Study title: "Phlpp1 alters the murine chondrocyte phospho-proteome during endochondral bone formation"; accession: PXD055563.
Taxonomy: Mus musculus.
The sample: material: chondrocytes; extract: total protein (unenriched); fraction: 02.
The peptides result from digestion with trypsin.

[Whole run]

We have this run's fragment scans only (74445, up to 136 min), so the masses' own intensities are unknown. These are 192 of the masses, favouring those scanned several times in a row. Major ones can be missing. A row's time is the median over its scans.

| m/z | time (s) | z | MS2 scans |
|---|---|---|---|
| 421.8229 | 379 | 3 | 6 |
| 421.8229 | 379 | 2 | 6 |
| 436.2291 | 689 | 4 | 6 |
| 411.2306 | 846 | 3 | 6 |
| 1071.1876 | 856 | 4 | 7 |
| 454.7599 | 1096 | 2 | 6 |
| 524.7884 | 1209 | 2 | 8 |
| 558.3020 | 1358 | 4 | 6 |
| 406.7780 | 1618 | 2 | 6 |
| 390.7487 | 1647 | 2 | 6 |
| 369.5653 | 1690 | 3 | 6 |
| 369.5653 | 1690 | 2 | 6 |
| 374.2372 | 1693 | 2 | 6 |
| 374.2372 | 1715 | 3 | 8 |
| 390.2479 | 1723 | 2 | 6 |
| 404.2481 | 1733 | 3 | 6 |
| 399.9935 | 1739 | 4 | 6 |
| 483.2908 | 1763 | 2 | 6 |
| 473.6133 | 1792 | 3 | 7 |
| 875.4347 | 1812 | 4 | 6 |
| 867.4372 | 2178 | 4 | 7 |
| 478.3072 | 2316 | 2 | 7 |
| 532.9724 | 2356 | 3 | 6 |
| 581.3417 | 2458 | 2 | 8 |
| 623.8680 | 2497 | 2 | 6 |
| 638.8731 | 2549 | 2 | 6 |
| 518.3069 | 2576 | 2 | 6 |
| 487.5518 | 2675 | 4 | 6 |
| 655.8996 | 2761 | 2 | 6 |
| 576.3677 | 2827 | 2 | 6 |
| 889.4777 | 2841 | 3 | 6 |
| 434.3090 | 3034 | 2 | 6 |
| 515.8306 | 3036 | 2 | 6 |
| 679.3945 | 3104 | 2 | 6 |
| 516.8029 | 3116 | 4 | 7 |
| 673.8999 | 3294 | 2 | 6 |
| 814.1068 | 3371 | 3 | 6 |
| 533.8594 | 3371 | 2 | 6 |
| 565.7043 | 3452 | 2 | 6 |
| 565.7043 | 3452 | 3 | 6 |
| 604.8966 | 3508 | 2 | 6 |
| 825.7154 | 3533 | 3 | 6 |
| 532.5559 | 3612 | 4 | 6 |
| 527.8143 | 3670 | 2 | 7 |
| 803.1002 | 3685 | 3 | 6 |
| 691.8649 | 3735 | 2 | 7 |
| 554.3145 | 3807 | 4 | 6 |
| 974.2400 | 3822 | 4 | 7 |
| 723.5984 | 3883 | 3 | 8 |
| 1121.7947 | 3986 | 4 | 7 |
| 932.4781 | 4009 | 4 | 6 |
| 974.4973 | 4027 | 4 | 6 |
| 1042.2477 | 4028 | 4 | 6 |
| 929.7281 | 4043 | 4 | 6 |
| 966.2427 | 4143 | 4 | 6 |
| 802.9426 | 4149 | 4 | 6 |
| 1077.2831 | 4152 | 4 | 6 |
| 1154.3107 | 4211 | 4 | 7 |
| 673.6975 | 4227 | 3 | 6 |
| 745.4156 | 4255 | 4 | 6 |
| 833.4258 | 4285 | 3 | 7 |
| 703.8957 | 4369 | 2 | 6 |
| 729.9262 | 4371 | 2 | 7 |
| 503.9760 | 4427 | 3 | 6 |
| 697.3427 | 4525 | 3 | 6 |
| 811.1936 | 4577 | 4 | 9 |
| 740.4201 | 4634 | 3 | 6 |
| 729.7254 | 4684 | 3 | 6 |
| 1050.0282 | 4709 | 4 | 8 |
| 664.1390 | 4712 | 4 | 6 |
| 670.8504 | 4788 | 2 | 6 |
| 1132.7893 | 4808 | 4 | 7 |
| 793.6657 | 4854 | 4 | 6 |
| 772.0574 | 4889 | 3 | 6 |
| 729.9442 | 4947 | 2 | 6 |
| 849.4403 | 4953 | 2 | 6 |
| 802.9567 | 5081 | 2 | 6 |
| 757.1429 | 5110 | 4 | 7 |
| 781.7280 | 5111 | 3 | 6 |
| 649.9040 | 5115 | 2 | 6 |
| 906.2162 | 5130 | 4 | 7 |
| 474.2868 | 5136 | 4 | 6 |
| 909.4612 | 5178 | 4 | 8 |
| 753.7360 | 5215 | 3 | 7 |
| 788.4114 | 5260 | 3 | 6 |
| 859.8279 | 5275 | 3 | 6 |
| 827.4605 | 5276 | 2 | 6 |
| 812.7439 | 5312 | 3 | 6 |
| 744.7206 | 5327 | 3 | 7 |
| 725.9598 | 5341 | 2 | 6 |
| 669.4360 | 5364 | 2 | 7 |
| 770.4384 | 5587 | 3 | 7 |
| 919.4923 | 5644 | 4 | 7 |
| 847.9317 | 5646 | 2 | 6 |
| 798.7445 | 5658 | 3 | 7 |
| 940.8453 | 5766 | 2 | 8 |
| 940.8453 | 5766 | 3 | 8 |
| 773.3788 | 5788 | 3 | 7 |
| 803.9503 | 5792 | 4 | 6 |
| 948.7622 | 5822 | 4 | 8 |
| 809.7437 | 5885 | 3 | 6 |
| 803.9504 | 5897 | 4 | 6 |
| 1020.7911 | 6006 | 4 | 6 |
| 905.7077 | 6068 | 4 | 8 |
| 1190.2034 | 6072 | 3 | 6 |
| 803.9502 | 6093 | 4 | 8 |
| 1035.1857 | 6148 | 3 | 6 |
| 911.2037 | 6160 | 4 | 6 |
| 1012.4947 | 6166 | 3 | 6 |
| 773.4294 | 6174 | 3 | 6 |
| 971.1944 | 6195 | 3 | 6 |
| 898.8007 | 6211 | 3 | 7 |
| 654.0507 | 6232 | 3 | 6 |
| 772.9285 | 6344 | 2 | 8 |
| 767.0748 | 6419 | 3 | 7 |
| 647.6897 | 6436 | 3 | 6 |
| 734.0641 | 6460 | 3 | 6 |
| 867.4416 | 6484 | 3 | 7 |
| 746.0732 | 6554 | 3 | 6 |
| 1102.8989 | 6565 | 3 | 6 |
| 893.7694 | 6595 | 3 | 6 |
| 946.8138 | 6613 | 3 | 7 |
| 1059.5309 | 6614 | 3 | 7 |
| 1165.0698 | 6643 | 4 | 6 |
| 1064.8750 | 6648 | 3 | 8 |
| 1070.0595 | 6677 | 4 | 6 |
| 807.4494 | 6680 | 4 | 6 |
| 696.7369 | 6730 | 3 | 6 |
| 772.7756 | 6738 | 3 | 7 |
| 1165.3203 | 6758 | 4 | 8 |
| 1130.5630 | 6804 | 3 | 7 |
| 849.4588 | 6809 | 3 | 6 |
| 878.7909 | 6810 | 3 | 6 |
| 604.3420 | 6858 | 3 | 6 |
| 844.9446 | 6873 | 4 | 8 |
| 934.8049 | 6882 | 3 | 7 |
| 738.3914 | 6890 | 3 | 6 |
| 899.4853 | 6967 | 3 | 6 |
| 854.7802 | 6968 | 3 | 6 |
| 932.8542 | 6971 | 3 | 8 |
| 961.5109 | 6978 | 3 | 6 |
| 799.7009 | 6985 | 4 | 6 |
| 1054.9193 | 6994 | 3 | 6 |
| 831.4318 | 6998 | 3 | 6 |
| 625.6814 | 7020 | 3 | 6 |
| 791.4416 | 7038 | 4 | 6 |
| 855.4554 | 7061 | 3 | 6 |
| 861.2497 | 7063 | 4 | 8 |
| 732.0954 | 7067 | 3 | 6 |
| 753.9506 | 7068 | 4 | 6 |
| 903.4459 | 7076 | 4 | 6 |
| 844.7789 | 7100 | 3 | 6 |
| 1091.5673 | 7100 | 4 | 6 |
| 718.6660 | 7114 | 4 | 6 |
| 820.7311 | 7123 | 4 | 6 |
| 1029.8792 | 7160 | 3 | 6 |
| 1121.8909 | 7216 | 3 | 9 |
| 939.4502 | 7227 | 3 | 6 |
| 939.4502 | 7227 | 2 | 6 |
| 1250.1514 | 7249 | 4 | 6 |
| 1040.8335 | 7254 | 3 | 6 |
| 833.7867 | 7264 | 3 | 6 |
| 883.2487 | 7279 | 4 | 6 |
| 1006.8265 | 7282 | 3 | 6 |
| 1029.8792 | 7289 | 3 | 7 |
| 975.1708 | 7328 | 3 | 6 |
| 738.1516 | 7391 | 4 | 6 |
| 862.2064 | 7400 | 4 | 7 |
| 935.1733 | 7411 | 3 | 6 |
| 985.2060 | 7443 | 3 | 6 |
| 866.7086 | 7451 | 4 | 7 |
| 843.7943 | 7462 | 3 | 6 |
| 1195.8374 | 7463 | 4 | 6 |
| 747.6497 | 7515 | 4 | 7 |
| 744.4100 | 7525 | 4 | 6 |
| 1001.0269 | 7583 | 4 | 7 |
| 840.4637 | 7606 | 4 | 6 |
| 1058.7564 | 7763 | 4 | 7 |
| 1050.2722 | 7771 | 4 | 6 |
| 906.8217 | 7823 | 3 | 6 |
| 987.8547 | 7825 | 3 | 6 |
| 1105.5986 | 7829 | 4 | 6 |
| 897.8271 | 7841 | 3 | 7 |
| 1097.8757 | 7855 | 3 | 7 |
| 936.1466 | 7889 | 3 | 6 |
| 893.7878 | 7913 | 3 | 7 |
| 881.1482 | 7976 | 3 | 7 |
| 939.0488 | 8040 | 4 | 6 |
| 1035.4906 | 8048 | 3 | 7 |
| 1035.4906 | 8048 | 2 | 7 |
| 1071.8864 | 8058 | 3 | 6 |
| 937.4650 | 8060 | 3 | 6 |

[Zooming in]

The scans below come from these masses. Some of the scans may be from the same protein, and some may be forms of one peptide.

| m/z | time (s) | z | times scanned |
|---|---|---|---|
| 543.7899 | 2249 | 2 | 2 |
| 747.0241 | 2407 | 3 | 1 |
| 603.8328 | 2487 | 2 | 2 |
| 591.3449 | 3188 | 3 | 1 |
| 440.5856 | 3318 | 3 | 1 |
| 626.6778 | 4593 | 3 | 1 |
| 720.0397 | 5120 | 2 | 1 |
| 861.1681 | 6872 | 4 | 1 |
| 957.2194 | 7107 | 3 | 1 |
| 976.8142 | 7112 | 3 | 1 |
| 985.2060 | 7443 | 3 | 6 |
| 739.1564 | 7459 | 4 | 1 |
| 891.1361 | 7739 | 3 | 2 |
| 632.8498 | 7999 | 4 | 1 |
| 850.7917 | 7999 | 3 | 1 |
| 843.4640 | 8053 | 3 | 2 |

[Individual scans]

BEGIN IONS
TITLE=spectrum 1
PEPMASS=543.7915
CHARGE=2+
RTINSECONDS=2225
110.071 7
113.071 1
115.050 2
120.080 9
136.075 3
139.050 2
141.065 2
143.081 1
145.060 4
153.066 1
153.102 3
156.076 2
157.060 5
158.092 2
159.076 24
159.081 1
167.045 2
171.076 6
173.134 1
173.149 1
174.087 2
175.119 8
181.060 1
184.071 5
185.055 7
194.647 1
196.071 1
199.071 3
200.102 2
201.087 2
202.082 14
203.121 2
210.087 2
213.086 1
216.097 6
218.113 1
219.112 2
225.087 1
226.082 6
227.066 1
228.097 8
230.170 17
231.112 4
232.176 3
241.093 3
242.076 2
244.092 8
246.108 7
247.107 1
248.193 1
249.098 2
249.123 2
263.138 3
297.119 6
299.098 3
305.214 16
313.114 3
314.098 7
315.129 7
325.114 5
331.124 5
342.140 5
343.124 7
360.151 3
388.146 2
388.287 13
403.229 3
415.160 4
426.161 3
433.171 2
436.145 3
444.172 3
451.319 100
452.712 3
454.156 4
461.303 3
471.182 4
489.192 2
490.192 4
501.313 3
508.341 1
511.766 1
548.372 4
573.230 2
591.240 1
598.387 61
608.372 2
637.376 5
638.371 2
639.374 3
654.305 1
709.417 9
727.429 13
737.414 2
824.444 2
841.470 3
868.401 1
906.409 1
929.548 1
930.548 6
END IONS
Shortlist:
* TGSNEFK[TMTpro]: 0.95
From: Mitotic checkpoint protein BUB3 (Bub3, Q9WVA3)
Identified fragments: 451.319 (y1), 598.387 (y2), 727.429 (y3), 841.470 (y4), 159.076 (b2), 246.108 (b3), 360.151 (b4), 489.192 (b5), 709.417 (y3-H2O), 824.444 (y4-NH3), 141.065 (b2-H2O), 228.097 (b3-H2O), 342.140 (b4-H2O), 343.124 (b4-NH3), 471.182 (b5-H2O), 218.113 (a3), 145.060 (int(GS)), 174.087 (int(SN-CO)), 184.071 (int(SN-H2O)), 202.082 (int(SN)), 216.097 (int(NE-CO)), 226.082 (int(NE-H2O)), 244.092 (int(NE)), 313.114 (int(SNE-H2O)), 331.124 (int(SNE)), 388.146 (int(GSNE)), 120.080 (F immonium), 305.214 (cleaved tag)

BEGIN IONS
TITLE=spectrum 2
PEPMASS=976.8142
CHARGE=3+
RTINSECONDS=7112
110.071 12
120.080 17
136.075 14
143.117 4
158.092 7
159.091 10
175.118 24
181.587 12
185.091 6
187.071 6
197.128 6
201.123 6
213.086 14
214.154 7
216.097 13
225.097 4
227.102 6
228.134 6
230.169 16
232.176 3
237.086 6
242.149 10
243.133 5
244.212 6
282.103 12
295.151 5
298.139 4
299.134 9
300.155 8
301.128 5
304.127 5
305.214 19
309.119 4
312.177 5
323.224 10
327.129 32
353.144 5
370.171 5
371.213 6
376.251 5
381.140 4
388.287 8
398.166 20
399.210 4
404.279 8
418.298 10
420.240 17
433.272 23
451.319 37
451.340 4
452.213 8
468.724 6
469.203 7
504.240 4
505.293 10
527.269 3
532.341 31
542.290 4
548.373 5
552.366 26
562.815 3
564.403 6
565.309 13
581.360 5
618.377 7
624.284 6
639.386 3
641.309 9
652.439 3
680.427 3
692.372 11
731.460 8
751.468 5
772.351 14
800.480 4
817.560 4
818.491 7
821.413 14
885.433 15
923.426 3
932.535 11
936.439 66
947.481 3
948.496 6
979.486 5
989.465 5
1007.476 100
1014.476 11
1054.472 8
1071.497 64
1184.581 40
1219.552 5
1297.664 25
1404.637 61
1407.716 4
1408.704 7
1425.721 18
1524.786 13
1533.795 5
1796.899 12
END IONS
Shortlist:
* [TMTpro]-QVC[Carbamidomethyl]EDAPDNAVQLLGELMNQSHR: 0.99
From: N-acetylgalactosamine kinase (Galk2, Q68FH4)
Identified fragments: 175.118 (y1), 312.177 (y2), 399.210 (y3), 527.269 (y4), 641.309 (y5), 772.351 (y6), 885.433 (y7), 1014.476 (y8), 1071.497 (y9), 1184.581 (y10), 1297.664 (y11), 1425.721 (y12), 1524.786 (y13), 433.272 (b1), 532.341 (b2), 692.372 (b3), 821.413 (b4), 936.439 (b5), 1007.476 (b6), 1219.552 (b8), 1404.637 (b10), 158.092 (y1-NH3), 295.151 (y2-NH3), 624.284 (y5-NH3), 1054.472 (y9-NH3), 1407.716 (y12-H2O), 1408.704 (y12-NH3), 989.465 (b6-H2O), 979.486 (a6), 185.091 (int(PD-CO)), 187.071 (int(DA)), 213.086 (int(PD)), 214.154 (int(QL-CO)), 216.097 (int(QS)), 225.097 (int(SH)), 228.134 (int(VQ)), 242.149 (int(QL)), 243.133 (int(EL)), 300.155 (int(LGE)), 327.129 (int(PDN)), 398.166 (int(APDN)), 110.071 (H immonium), 305.214 (cleaved tag)

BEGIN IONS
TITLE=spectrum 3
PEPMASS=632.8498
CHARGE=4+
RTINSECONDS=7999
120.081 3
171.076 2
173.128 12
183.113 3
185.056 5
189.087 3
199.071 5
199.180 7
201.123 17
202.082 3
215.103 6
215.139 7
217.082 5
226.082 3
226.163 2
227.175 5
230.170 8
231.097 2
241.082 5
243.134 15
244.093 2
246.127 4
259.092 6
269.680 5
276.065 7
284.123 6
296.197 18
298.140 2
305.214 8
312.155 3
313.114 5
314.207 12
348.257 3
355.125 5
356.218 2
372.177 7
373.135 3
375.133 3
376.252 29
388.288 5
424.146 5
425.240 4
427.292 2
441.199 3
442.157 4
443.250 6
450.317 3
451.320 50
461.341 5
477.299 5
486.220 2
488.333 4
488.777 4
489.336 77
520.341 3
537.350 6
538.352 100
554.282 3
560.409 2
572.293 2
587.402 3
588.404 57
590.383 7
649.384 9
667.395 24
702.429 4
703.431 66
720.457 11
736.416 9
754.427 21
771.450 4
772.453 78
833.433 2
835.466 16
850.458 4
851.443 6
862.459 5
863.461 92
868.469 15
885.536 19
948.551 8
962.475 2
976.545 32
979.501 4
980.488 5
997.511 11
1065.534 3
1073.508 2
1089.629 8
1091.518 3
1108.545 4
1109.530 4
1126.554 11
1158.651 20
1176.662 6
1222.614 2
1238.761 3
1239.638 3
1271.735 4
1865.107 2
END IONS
Shortlist:
* [TMTpro]-AIVDC[Carbamidomethyl]IISIIEENSESK[TMTpro]: 0.99
From: Coatomer subunit gamma-1 (Copg1, Q9QZE5)
Identified fragments: 451.320 (y1), 226.163 (y1(2+)), 538.352 (y2), 269.680 (y2(2+)), 667.395 (y3), 754.427 (y4), 868.469 (y5), 997.511 (y6), 1126.554 (y7), 1239.638 (y8), 376.252 (b1), 489.336 (b2), 588.404 (b3), 703.431 (b4), 863.461 (b5), 976.545 (b6), 1089.629 (b7), 1176.662 (b8), 520.341 (y2-H2O), 649.384 (y3-H2O), 736.416 (y4-H2O), 850.458 (y5-H2O), 851.443 (y5-NH3), 979.501 (y6-H2O), 980.488 (y6-NH3), 1108.545 (y7-H2O), 1109.530 (y7-NH3), 1222.614 (y8-NH3), 962.475 (y14-NH3(2+)), 1158.651 (b8-H2O), 1271.735 (b9-H2O), 348.257 (a1), 461.341 (a2), 560.409 (a3), 835.466 (a5), 948.551 (a6), 173.128 (int(IS-CO)), 183.113 (int(IS-H2O)), 189.087 (int(SE-CO)), 199.071 (int(SE-H2O)), 199.180 (int(II-CO)), 201.123 (int(IS)), 202.082 (int(NS)), 215.103 (int(VD)), 215.139 (int(IE-CO)), 217.082 (int(SE)), 226.082 (int(EN-H2O)), 227.175 (int(II)), 231.097 (int(EE-CO)), 241.082 (int(EE-H2O)), 243.134 (int(IE)), 244.093 (int(EN)), 259.092 (int(EE)), 276.065 (int(DC[Carbamidomethyl])), 296.197 (int(IIS-H2O)), 314.207 (int(IIS)), 355.125 (int(EEN-H2O)), 356.218 (int(IIE)), 372.177 (int(IEE)), 373.135 (int(EEN)), 375.133 (int(VDC[Carbamidomethyl])), 427.292 (int(IISI)), 443.250 (int(SIIE)), 486.220 (int(IEEN)), 305.214 (cleaved tag)

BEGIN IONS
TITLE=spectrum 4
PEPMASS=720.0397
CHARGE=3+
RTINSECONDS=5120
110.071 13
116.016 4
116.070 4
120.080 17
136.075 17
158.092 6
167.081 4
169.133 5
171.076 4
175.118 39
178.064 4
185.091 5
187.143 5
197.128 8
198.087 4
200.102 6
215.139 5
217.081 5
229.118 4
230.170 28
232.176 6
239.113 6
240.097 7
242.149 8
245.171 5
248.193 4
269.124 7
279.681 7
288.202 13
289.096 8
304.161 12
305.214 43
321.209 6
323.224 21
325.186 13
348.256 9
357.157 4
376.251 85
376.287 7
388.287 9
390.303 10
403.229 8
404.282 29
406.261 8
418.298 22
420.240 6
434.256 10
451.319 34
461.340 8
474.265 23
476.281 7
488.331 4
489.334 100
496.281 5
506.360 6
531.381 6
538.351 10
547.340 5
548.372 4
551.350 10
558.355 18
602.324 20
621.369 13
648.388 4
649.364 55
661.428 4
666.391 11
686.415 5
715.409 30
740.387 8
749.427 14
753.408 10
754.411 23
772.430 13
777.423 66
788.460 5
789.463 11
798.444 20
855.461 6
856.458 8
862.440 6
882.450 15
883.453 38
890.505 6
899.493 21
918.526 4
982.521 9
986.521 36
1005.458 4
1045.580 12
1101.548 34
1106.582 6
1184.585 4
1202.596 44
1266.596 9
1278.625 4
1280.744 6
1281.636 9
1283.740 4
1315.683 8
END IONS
Shortlist:
* [TMTpro]-ALC[Carbamidomethyl]QITDSTM[Oxidation]LQAVER picked at isotope +2: 0.99
From: Coatomer subunit gamma-1 (Copg1, Q9QZE5)
Identified fragments: 175.118 (y1), 304.161 (y2), 403.229 (y3), 474.265 (y4), 602.324 (y5), 715.409 (y6), 862.440 (y7), 1266.596 (y11), 376.251 (b1), 489.334 (b2), 649.364 (b3), 777.423 (b4), 890.505 (b5), 1106.582 (b7), 158.092 (y1-NH3), 798.444 (y7-CH4SO), 899.493 (y8-CH4SO), 986.521 (y9-CH4SO), 1101.548 (y10-CH4SO), 1202.596 (y11-CH4SO), 1315.683 (y12-CH4SO), 348.256 (a1), 461.340 (a2), 621.369 (a3), 749.427 (a4), 305.214 (cleaved tag)

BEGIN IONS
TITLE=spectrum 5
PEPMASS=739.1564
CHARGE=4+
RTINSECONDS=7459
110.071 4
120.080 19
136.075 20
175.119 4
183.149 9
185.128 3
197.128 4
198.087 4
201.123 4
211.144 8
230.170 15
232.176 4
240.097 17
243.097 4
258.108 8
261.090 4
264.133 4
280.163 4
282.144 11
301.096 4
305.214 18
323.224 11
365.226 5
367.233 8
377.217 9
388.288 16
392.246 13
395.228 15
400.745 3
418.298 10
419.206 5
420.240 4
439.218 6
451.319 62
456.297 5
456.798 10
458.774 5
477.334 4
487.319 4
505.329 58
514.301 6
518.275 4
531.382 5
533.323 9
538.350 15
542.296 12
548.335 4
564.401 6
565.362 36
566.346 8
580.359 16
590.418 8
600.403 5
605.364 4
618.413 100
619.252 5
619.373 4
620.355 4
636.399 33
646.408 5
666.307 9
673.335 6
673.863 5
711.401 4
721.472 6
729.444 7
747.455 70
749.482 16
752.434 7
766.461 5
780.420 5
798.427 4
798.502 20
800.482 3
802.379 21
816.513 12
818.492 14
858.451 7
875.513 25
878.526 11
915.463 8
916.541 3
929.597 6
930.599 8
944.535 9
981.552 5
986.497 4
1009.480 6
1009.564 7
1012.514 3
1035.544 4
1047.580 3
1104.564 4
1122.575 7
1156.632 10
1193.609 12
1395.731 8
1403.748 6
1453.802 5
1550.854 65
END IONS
Shortlist:
* [TMTpro]-SLIEQC[Carbamidomethyl]SAPLPPSIFMELANK[TMTpro]: 0.99
From: Farnesyl pyrophosphate synthase (Fdps, Q920E5)
Identified fragments: 451.319 (y1), 565.362 (y2), 636.399 (y3), 749.482 (y4), 878.526 (y5), 1009.564 (y6), 1156.632 (y7), 1453.802 (y10), 1550.854 (y11), 392.246 (b1), 505.329 (b2), 618.413 (b3), 747.455 (b4), 875.513 (b5), 1035.544 (b6), 1122.575 (b7), 1193.609 (b8), 1403.748 (b10), 548.335 (y2-NH3), 619.373 (y3-NH3), 487.319 (b2-H2O), 600.403 (b3-H2O), 729.444 (b4-H2O), 1104.564 (b7-H2O), 477.334 (a2), 590.418 (a3), 183.149 (int(PL-CO)), 185.128 (int(LA)), 201.123 (int(SI)), 211.144 (int(PL)), 240.097 (int(EQ-H2O)), 258.108 (int(EQ)), 261.090 (int(ME)), 264.133 (int(PPS-H2O)), 282.144 (int(PPS)), 395.228 (int(LPPS)), 542.296 (int(PPSIF)), 605.364 (int(PLPPSI)), 673.335 (int(PPSIFM)), 120.080 (F immonium), 305.214 (cleaved tag)

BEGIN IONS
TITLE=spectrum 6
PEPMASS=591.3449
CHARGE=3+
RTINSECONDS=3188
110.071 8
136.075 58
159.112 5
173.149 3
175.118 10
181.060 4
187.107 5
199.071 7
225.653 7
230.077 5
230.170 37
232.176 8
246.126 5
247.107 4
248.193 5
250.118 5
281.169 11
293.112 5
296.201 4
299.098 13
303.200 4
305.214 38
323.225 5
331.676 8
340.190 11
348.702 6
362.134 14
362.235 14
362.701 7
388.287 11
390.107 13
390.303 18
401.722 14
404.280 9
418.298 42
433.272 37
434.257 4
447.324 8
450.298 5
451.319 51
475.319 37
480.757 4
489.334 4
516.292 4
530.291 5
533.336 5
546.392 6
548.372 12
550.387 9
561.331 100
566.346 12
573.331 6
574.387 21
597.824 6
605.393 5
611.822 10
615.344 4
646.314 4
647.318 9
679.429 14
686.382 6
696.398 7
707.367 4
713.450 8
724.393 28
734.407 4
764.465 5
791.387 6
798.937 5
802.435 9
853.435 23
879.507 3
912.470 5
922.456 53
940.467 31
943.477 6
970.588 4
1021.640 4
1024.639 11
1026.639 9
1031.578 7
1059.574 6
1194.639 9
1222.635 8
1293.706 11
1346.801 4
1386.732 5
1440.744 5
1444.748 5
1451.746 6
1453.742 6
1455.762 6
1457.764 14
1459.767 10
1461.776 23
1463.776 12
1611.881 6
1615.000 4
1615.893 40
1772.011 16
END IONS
Shortlist:
* [TMTpro]-ERPDTGVYVK[TMTpro]: 0.99
From: Kinesin-like protein KIF3B (Kif3b, Q61771)
Identified fragments: 451.319 (y1), 550.387 (y2), 713.450 (y3), 970.588 (y6), 434.257 (b1), 802.435 (b4), 401.722 (b4(2+)), 480.757 (b6(2+)), 1059.574 (b7), 530.291 (b7(2+)), 1222.635 (b8), 611.822 (b8(2+)), 573.331 (b2-NH3), 943.477 (b6-NH3), 1031.578 (a7), 1194.639 (a8), 1772.011 (prec), 136.075 (Y immonium), 305.214 (cleaved tag)

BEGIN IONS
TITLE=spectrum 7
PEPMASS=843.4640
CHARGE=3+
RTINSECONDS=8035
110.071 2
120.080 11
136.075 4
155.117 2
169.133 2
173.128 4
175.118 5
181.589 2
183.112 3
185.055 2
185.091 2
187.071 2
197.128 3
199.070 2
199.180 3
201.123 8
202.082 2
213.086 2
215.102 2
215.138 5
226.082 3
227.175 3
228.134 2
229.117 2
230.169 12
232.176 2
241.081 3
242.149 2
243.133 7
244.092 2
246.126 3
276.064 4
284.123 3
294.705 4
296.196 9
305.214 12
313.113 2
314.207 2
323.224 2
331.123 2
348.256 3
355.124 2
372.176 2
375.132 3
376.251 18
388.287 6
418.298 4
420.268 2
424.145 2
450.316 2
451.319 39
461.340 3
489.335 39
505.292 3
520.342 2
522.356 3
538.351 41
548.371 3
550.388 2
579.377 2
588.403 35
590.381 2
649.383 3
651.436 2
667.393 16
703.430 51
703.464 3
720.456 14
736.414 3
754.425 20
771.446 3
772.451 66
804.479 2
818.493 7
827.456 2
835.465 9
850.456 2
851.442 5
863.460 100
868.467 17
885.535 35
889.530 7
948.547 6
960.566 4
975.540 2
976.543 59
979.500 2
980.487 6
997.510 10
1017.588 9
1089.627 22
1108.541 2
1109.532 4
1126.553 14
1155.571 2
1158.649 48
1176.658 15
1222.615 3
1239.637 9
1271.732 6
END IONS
The same neutral mass as scan 3, in a different charge state. Recurring here: scan 3's y1, y2, y3, y4, y5, y6, y7 and y8.
Shortlist:
* [TMTpro]-AIVDC[Carbamidomethyl]IISIIEENSESK[TMTpro]: 0.99
From: Coatomer subunit gamma-1 (Copg1, Q9QZE5)
Identified fragments: 451.319 (y1), 538.351 (y2), 667.393 (y3), 754.425 (y4), 868.467 (y5), 997.510 (y6), 1126.553 (y7), 1239.637 (y8), 376.251 (b1), 489.335 (b2), 588.403 (b3), 703.430 (b4), 863.460 (b5), 976.543 (b6), 1089.627 (b7), 1176.658 (b8), 520.342 (y2-H2O), 649.383 (y3-H2O), 736.414 (y4-H2O), 850.456 (y5-H2O), 851.442 (y5-NH3), 979.500 (y6-H2O), 980.487 (y6-NH3), 1108.541 (y7-H2O), 1109.532 (y7-NH3), 1222.615 (y8-NH3), 1158.649 (b8-H2O), 1271.732 (b9-H2O), 348.256 (a1), 461.340 (a2), 835.465 (a5), 948.547 (a6), 173.128 (int(IS-CO)), 183.112 (int(IS-H2O)), 199.180 (int(II-CO)), 201.123 (int(IS)), 202.082 (int(NS)), 215.102 (int(VD)), 215.138 (int(IE-CO)), 226.082 (int(EN-H2O)), 227.175 (int(II)), 243.133 (int(IE)), 244.092 (int(EN)), 276.064 (int(DC[Carbamidomethyl])), 296.196 (int(IIS-H2O)), 313.113 (int(ENS-H2O)), 314.207 (int(IIS)), 331.123 (int(ENS)), 372.176 (int(IEE)), 375.132 (int(VDC[Carbamidomethyl])), 305.214 (cleaved tag)

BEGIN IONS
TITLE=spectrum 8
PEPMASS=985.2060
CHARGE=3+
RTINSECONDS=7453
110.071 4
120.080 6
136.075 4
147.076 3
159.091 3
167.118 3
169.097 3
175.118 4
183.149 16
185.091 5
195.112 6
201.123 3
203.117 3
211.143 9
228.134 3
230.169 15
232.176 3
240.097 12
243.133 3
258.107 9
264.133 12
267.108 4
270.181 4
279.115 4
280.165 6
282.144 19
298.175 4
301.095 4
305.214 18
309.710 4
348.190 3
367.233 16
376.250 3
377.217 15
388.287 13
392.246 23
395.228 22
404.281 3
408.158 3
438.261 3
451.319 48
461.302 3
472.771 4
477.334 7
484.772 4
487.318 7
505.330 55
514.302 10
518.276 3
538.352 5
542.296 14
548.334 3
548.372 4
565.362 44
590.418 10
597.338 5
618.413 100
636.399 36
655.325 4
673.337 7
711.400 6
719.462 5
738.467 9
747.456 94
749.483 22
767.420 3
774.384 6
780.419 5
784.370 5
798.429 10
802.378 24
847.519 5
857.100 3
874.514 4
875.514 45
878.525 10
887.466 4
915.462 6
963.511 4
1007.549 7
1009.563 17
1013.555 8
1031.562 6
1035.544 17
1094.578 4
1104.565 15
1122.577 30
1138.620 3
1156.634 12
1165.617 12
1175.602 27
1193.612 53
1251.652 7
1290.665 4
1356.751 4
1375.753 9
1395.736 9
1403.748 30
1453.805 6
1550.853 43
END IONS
Same neutral mass as scan 5, at another charge and at about the same time. Recurring here: that scan's y2, y3, y4, y5, y6, y7, y10 and y11.
Shortlist:
* [TMTpro]-SLIEQC[Carbamidomethyl]SAPLPPSIFMELANK[TMTpro]: 0.99
From: Farnesyl pyrophosphate synthase (Fdps, Q920E5)
Identified fragments: 451.319 (y1), 565.362 (y2), 636.399 (y3), 749.483 (y4), 878.525 (y5), 1009.563 (y6), 1156.634 (y7), 1356.751 (y9), 1453.805 (y10), 1550.853 (y11), 392.246 (b1), 505.330 (b2), 618.413 (b3), 747.456 (b4), 875.514 (b5), 1035.544 (b6), 1122.577 (b7), 1193.612 (b8), 1290.665 (b9), 1403.748 (b10), 548.334 (y2-NH3), 1138.620 (y7-H2O), 767.420 (y11-NH3(2+)), 487.318 (b2-H2O), 1104.565 (b7-H2O), 1175.602 (b8-H2O), 477.334 (a2), 590.418 (a3), 719.462 (a4), 847.519 (a5), 1007.549 (a6), 1094.578 (a7), 1165.617 (a8), 1375.753 (a10), 167.118 (int(PP-CO)), 169.097 (int(AP)), 183.149 (int(PL-CO)), 185.091 (int(PS)), 195.112 (int(PP)), 201.123 (int(SI)), 211.143 (int(PL)), 240.097 (int(EQ-H2O)), 243.133 (int(IE)), 258.107 (int(EQ)), 264.133 (int(PPS-H2O)), 279.115 (int(FM)), 280.165 (int(PSI-H2O)), 282.144 (int(PPS)), 298.175 (int(PSI)), 348.190 (int(SIF)), 395.228 (int(LPPS)), 408.158 (int(FME)), 542.296 (int(PPSIF)), 673.337 (int(PPSIFM)), 120.080 (F immonium), 305.214 (cleaved tag)

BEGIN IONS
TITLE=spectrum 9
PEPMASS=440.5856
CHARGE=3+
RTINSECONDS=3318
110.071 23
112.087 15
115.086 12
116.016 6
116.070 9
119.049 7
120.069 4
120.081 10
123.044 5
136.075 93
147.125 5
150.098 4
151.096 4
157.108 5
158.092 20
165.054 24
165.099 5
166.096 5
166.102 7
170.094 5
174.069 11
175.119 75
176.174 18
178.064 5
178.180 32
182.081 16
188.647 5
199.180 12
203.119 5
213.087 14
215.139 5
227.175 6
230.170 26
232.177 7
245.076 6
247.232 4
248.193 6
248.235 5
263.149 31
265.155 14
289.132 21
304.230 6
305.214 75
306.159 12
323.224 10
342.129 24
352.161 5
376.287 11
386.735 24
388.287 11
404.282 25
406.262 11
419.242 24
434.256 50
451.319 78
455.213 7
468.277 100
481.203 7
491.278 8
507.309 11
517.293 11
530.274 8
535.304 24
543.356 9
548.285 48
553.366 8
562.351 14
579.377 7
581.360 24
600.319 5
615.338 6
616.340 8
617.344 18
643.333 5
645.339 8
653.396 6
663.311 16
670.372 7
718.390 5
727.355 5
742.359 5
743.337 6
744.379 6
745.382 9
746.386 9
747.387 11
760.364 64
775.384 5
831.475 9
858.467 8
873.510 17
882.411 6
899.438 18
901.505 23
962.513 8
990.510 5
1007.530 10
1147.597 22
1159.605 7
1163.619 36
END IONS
Shortlist:
* [TMTpro]-VRPDEIMR: 0.99
From: Nucleolar transcription factor 1 (Ubtf, A2AWT7)
Identified fragments: 175.119 (y1), 306.159 (y2), 419.242 (y3), 548.285 (y4), 663.311 (y5), 760.364 (y6), 404.282 (b1), 386.735 (b4(2+)), 901.505 (b5), 157.108 (y1-H2O), 158.092 (y1-NH3), 289.132 (y2-NH3), 530.274 (y4-H2O), 742.359 (y6-H2O), 743.337 (y6-NH3), 899.438 (y7-NH3), 543.356 (b2-NH3), 376.287 (a1), 873.510 (a5), 342.129 (int(PDE)), 455.213 (int(PDEI)), 112.087 (R-NH3 immonium), 305.214 (cleaved tag)

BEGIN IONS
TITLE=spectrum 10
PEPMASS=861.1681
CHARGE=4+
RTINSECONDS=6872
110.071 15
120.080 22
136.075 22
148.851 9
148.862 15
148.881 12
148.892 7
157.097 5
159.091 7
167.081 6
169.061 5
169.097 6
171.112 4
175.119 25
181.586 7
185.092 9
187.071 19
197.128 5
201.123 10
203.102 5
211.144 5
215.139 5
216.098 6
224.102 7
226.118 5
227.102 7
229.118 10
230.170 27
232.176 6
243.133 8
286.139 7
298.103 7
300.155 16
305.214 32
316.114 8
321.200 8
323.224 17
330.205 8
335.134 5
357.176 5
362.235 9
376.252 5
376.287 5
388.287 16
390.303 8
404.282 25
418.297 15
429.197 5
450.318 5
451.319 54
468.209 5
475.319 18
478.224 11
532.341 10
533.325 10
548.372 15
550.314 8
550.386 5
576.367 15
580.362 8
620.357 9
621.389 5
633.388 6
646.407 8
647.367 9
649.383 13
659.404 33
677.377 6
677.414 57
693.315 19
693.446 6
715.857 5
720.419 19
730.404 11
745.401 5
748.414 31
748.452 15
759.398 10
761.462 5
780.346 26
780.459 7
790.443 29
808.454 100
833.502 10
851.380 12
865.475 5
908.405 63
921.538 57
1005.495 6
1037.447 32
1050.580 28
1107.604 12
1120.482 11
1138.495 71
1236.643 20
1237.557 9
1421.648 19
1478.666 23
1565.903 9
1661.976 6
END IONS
Shortlist:
* [TMTpro]-GITTMIEGELGEVEAEGPSVTEGASSQSSER: 0.99
From: Protein MON2 homolog (Mon2, Q80TL7)
Identified fragments: 175.119 (y1), 478.224 (y4), 693.315 (y6), 780.346 (y7), 851.380 (y8), 908.405 (y9), 1037.447 (y10), 1138.495 (y11), 1237.557 (y12), 1421.648 (y14), 1478.666 (y15), 362.235 (b1), 475.319 (b2), 576.367 (b3), 677.414 (b4), 808.454 (b5), 921.538 (b6), 1050.580 (b7), 1107.604 (b8), 1236.643 (b9), 1120.482 (y11-H2O), 659.404 (b4-H2O), 790.443 (b5-H2O), 548.372 (a3), 780.459 (a5), 157.097 (int(PS-CO)), 167.081 (int(PS-H2O)), 169.061 (int(EG-H2O)), 171.112 (int(LG)), 185.092 (int(PS)), 187.071 (int(EG)), 197.128 (int(IT-H2O)), 201.123 (int(VT)), 203.102 (int(TT)), 215.139 (int(IT)), 216.098 (int(SQ)), 229.118 (int(EV)), 243.133 (int(IE)), 286.139 (int(GEV)), 298.103 (int(EGE-H2O)), 300.155 (int(IEG)), 316.114 (int(EGE)), 357.176 (int(GELG)), 429.197 (int(IEGE)), 305.214 (cleaved tag)

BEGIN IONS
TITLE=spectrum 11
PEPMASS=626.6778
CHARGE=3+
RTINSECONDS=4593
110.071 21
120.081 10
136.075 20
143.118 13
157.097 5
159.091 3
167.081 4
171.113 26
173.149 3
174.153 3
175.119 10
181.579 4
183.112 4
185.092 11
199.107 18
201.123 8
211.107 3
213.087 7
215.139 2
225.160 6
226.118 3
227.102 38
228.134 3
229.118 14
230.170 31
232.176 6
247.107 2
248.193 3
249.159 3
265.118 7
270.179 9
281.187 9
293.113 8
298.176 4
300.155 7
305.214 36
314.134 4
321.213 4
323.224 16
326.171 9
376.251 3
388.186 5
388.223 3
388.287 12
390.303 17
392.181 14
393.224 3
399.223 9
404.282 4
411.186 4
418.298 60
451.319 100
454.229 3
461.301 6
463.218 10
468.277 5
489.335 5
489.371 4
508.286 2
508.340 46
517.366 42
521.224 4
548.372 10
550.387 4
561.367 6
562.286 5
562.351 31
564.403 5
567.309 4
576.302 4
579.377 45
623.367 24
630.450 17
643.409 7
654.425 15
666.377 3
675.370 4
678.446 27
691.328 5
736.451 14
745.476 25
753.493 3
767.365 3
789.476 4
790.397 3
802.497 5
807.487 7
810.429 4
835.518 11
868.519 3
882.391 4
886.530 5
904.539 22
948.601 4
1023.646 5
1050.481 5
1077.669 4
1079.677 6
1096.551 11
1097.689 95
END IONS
Shortlist:
* VAVEYLDPSPEVQK[TMTpro]: 0.99
From: Mitotic checkpoint protein BUB3 (Bub3, Q9WVA3)
Identified fragments: 451.319 (y1), 579.377 (y2), 678.446 (y3), 807.487 (y4), 904.539 (y5), 171.113 (b2), 270.179 (b3), 399.223 (b4), 562.286 (b5), 675.370 (b6), 790.397 (b7), 561.367 (y2-H2O), 562.351 (y2-NH3), 789.476 (y4-H2O), 886.530 (y5-H2O), 143.118 (a2), 300.155 (int(AVE)), 314.134 (int(SPE)), 326.171 (int(LDP)), 392.181 (int(VEY)), 411.186 (int(PSPE)), 454.229 (int(PEVQ)), 463.218 (int(AVEY)), 521.224 (int(EYLD)), 136.075 (Y immonium), 305.214 (cleaved tag)

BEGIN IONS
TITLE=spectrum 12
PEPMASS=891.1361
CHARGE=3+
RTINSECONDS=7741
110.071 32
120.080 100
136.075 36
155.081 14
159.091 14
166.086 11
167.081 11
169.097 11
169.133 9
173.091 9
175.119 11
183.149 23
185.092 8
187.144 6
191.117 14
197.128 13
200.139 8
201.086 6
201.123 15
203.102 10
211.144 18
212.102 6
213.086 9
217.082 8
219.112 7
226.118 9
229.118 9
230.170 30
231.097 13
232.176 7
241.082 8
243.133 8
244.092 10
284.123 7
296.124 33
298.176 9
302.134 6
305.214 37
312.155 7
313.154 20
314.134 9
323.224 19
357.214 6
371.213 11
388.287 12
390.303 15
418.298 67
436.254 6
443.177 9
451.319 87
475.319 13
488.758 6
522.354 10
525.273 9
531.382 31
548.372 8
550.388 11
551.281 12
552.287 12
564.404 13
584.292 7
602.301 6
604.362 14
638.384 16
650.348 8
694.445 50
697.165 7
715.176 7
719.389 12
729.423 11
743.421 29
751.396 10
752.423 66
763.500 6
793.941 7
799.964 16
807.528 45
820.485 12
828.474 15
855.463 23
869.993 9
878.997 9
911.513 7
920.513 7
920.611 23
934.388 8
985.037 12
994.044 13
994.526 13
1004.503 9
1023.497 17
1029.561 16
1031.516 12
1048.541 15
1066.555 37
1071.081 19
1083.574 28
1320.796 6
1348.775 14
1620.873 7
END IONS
Shortlist:
* [TMTpro]-ILYLINQGEHLGTTEATEAFF: 0.99
From: Coatomer subunit gamma-1 (Copg1, Q9QZE5)
Identified fragments: 166.086 (y1), 313.154 (y2), 418.298 (b1), 531.382 (b2), 694.445 (b3), 807.528 (b4), 920.611 (b5), 1348.775 (b9), 743.421 (b10(2+)), 799.964 (b11(2+)), 828.474 (b12(2+)), 878.997 (b13(2+)), 994.044 (b15(2+)), 1029.561 (b16(2+)), 869.993 (b13-H2O(2+)), 920.513 (b14-H2O(2+)), 985.037 (b15-H2O(2+)), 1071.081 (b17-H2O(2+)), 390.303 (a1), 284.123 (int(TEA-H2O)), 302.134 (int(TEA)), 110.071 (H immonium), 120.080 (F immonium), 136.075 (Y immonium), 305.214 (cleaved tag)

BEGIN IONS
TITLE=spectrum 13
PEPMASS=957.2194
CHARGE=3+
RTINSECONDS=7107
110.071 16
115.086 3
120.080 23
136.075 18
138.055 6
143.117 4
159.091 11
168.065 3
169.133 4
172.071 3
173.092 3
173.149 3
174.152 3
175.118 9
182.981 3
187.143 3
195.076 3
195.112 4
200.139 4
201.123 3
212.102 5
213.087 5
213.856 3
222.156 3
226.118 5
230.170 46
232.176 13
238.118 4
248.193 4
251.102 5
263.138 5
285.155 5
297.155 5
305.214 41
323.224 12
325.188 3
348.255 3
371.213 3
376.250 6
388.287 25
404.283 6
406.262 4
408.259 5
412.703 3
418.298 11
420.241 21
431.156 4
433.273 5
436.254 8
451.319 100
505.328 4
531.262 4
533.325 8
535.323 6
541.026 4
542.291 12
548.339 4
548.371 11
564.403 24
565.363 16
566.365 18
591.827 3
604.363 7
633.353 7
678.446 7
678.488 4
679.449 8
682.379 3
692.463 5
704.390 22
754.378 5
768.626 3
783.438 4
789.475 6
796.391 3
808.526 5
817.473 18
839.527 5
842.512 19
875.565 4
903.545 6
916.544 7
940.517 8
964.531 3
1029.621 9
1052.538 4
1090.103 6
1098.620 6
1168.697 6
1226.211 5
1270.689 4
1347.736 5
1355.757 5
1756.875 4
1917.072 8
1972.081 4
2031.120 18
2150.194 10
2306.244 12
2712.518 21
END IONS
Shortlist:
* [TMTpro]-DLGNLVLRPFGLSTENFQIK[TMTpro]: 0.99
From: Tetratricopeptide repeat protein 1 (Ttc1, Q91Z38)
Identified fragments: 451.319 (y1), 564.403 (y2), 692.463 (y3), 839.527 (y4), 1270.689 (y8), 420.241 (b1), 533.325 (b2), 704.390 (b4), 817.473 (b5), 916.544 (b6), 1029.621 (b7), 1917.072 (b15), 2031.120 (b16), 2306.244 (b18), 1168.697 (b8-NH3), 505.328 (a2), 789.475 (a5), 285.155 (int(LGN)), 120.080 (F immonium), 305.214 (cleaved tag)

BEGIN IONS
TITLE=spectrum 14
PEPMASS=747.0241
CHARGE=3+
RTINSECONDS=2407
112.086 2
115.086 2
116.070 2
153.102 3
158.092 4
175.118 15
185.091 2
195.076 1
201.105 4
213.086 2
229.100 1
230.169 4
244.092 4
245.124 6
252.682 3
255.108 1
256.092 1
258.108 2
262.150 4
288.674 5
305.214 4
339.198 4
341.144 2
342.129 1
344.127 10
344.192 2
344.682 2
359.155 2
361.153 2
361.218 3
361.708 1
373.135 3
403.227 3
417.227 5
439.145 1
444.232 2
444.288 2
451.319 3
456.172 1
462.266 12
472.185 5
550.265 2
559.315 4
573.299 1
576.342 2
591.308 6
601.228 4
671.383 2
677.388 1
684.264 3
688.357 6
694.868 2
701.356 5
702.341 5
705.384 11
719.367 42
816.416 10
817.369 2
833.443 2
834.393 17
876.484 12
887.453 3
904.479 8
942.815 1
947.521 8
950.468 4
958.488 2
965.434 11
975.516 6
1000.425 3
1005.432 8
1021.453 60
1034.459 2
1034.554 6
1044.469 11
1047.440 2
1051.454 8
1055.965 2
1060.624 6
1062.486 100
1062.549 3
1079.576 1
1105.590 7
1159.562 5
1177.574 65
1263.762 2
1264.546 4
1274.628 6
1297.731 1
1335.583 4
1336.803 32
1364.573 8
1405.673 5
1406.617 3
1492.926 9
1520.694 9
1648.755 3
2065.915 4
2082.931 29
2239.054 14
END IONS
Shortlist:
* [TMTpro]-RDEQAASDPMDQETVSR: 0.99
From: Protein MON2 homolog (Mon2, Q80TL7)
Identified fragments: 175.118 (y1), 262.150 (y2), 361.218 (y3), 462.266 (y4), 591.308 (y5), 719.367 (y6), 834.393 (y7), 965.434 (y8), 1062.486 (y9), 1264.546 (y11), 1335.583 (y12), 1406.617 (y13), 576.342 (b2), 288.674 (b2(2+)), 705.384 (b3), 833.443 (b4), 417.227 (b4(2+)), 904.479 (b5), 975.516 (b6), 1062.549 (b7), 1177.574 (b8), 1274.628 (b9), 1405.673 (b10), 1520.694 (b11), 1648.755 (b12), 158.092 (y1-NH3), 245.124 (y2-NH3), 344.192 (y3-NH3), 573.299 (y5-H2O), 701.356 (y6-H2O), 702.341 (y6-NH3), 817.369 (y7-NH3), 1044.469 (y9-H2O), 559.315 (b2-NH3), 688.357 (b3-NH3), 344.682 (b3-NH3(2+)), 816.416 (b4-NH3), 887.453 (b5-NH3), 444.232 (b5-NH3(2+)), 958.488 (b6-NH3), 1159.562 (b8-H2O), 677.388 (a3), 876.484 (a5), 947.521 (a6), 1034.554 (a7), 2239.054 (prec), 185.091 (int(DP-CO)), 201.105 (int(PM-CO)), 213.086 (int(DP)), 229.100 (int(PM)), 244.092 (int(DQ)), 258.108 (int(EQ)), 341.144 (int(QET-H2O)), 344.127 (int(DPM)), 359.155 (int(QET)), 373.135 (int(DEQ)), 472.185 (int(PMDQ)), 601.228 (int(PMDQE)), 112.086 (R-NH3 immonium), 305.214 (cleaved tag)

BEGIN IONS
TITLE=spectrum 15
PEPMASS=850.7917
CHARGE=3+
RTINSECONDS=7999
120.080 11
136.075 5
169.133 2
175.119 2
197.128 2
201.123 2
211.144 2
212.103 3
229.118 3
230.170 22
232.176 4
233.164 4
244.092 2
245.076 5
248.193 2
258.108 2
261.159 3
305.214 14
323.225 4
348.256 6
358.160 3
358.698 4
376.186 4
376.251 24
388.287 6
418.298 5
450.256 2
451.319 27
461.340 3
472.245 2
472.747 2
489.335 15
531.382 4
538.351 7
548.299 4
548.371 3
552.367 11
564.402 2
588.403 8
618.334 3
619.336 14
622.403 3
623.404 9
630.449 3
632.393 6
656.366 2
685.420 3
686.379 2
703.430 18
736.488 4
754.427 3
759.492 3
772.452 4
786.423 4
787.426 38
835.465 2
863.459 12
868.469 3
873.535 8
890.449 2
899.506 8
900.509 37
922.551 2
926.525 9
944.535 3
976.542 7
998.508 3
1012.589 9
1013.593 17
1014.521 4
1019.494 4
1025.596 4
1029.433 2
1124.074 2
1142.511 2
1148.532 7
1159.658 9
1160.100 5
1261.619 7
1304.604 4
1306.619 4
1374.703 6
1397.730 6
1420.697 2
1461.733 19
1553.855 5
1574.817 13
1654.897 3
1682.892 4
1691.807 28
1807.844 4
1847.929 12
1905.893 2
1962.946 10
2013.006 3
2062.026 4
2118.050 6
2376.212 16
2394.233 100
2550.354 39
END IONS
Against scan 7, this peptide measures about 21.98 Da heavier. Recurring here: that scan's b3, b4, b5, b6, y1, y2, y4 and y5. Shifted by that mass: that scan's y7 to 1148.532, y8 to 1261.619.
Shortlist:
* [TMTpro]-AIVDC[Carbamidomethyl]IISIIEENSESK[TMTpro] and a sodium ion in place of a proton (+21.982 Da), position not fixed by the fragments: 0.90
From: Coatomer subunit gamma-1 (Copg1, Q9QZE5)
Identified fragments: 451.319 (y1), 538.351 (y2), 754.427 (y4), 868.469 (y5), 1148.532 (y7), 1261.619 (y8), 1374.703 (y9), 1461.733 (y10), 1574.817 (y11), 1847.929 (y13), 1962.946 (y14), 2062.026 (y15), 376.251 (b1), 489.335 (b2), 588.403 (b3), 703.430 (b4), 863.459 (b5), 976.542 (b6), 1553.855 (b11), 1682.892 (b12), 2013.006 (b15), 685.420 (b4-H2O), 348.256 (a1), 461.340 (a2), 835.465 (a5), 1654.897 (a12), 2550.354 (prec), 305.214 (cleaved tag)

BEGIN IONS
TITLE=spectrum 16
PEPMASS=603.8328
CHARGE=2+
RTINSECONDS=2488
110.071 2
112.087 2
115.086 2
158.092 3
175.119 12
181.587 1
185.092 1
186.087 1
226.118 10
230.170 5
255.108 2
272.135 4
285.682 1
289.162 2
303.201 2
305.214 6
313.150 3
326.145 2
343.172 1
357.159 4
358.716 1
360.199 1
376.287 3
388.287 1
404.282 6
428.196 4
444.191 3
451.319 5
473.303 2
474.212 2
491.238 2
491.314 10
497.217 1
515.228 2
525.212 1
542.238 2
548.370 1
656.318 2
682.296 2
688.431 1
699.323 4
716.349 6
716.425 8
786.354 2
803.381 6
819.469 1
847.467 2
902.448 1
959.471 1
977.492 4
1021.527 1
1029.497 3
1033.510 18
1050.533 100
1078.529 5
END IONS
Shortlist:
* [TMTpro]-VSPQMANR: 0.99
From: RNA 3'-terminal phosphate cyclase-like protein (Rcl1, Q9JJT0)
Identified fragments: 175.119 (y1), 289.162 (y2), 360.199 (y3), 491.238 (y4), 716.349 (y6), 803.381 (y7), 404.282 (b1), 491.314 (b2), 716.425 (b4), 847.467 (b5), 158.092 (y1-NH3), 272.135 (y2-NH3), 343.172 (y3-NH3), 474.212 (y4-NH3), 699.323 (y6-NH3), 786.354 (y7-NH3), 473.303 (b2-H2O), 376.287 (a1), 688.431 (a4), 819.469 (a5), 313.150 (int(SPQ)), 357.159 (int(PQM)), 428.196 (int(PQMA)), 444.191 (int(SPQM)), 542.238 (int(PQMAN)), 112.087 (R-NH3 immonium), 305.214 (cleaved tag)

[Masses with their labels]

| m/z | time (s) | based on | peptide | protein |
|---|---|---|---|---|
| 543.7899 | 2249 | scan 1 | TGSNEFK[TMTpro] | Bub3 |
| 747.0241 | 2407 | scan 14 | [TMTpro]-RDEQAASDPMDQETVSR | Mon2 |
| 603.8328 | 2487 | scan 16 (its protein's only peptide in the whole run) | [TMTpro]-VSPQMANR | Rcl1 (rests on one peptide) |
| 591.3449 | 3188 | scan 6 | [TMTpro]-ERPDTGVYVK[TMTpro] | Kif3b |
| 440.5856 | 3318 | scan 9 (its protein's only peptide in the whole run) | [TMTpro]-VRPDEIMR | Ubtf (rests on one peptide) |
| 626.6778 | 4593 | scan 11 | VAVEYLDPSPEVQK[TMTpro] | Bub3 |
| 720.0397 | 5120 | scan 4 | [TMTpro]-ALC[Carbamidomethyl]QITDSTM[Oxidation]LQAVER picked at isotope +2 | Copg1 |
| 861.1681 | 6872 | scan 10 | [TMTpro]-GITTMIEGELGEVEAEGPSVTEGASSQSSER | Mon2 |
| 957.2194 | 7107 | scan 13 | [TMTpro]-DLGNLVLRPFGLSTENFQIK[TMTpro] | Ttc1 |
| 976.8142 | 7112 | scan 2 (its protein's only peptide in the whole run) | [TMTpro]-QVC[Carbamidomethyl]EDAPDNAVQLLGELMNQSHR | Galk2 (rests on one peptide) |
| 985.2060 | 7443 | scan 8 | [TMTpro]-SLIEQC[Carbamidomethyl]SAPLPPSIFMELANK[TMTpro] | Fdps |
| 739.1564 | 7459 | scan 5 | [TMTpro]-SLIEQC[Carbamidomethyl]SAPLPPSIFMELANK[TMTpro] | Fdps |
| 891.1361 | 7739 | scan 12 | [TMTpro]-ILYLINQGEHLGTTEATEAFF | Copg1 |
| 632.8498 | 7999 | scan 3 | [TMTpro]-AIVDC[Carbamidomethyl]IISIIEENSESK[TMTpro] | Copg1 |
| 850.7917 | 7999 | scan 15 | [TMTpro]-AIVDC[Carbamidomethyl]IISIIEENSESK[TMTpro] with a sodium ion in place of a proton (+21.982 Da); the site is not settled | Copg1 |
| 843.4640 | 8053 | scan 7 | [TMTpro]-AIVDC[Carbamidomethyl]IISIIEENSESK[TMTpro] | Copg1 |

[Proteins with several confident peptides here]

- Scans 1 and 11: 2 peptides of Mitotic checkpoint protein BUB3 (Bub3, Q9WVA3). These scans cover residues 2-8 and 203-216 of its 326 residues.
- Scans 3, 4, 7, 12 and 15: 3 peptides of Coatomer subunit gamma-1 (Copg1, Q9QZE5). These scans cover residues 51-71, 127-142 and 416-432 of its 874 residues.
- Scans 10 and 14: 2 peptides of Protein MON2 homolog (Mon2, Q80TL7). These scans cover residues 497-544 of its 1715 residues.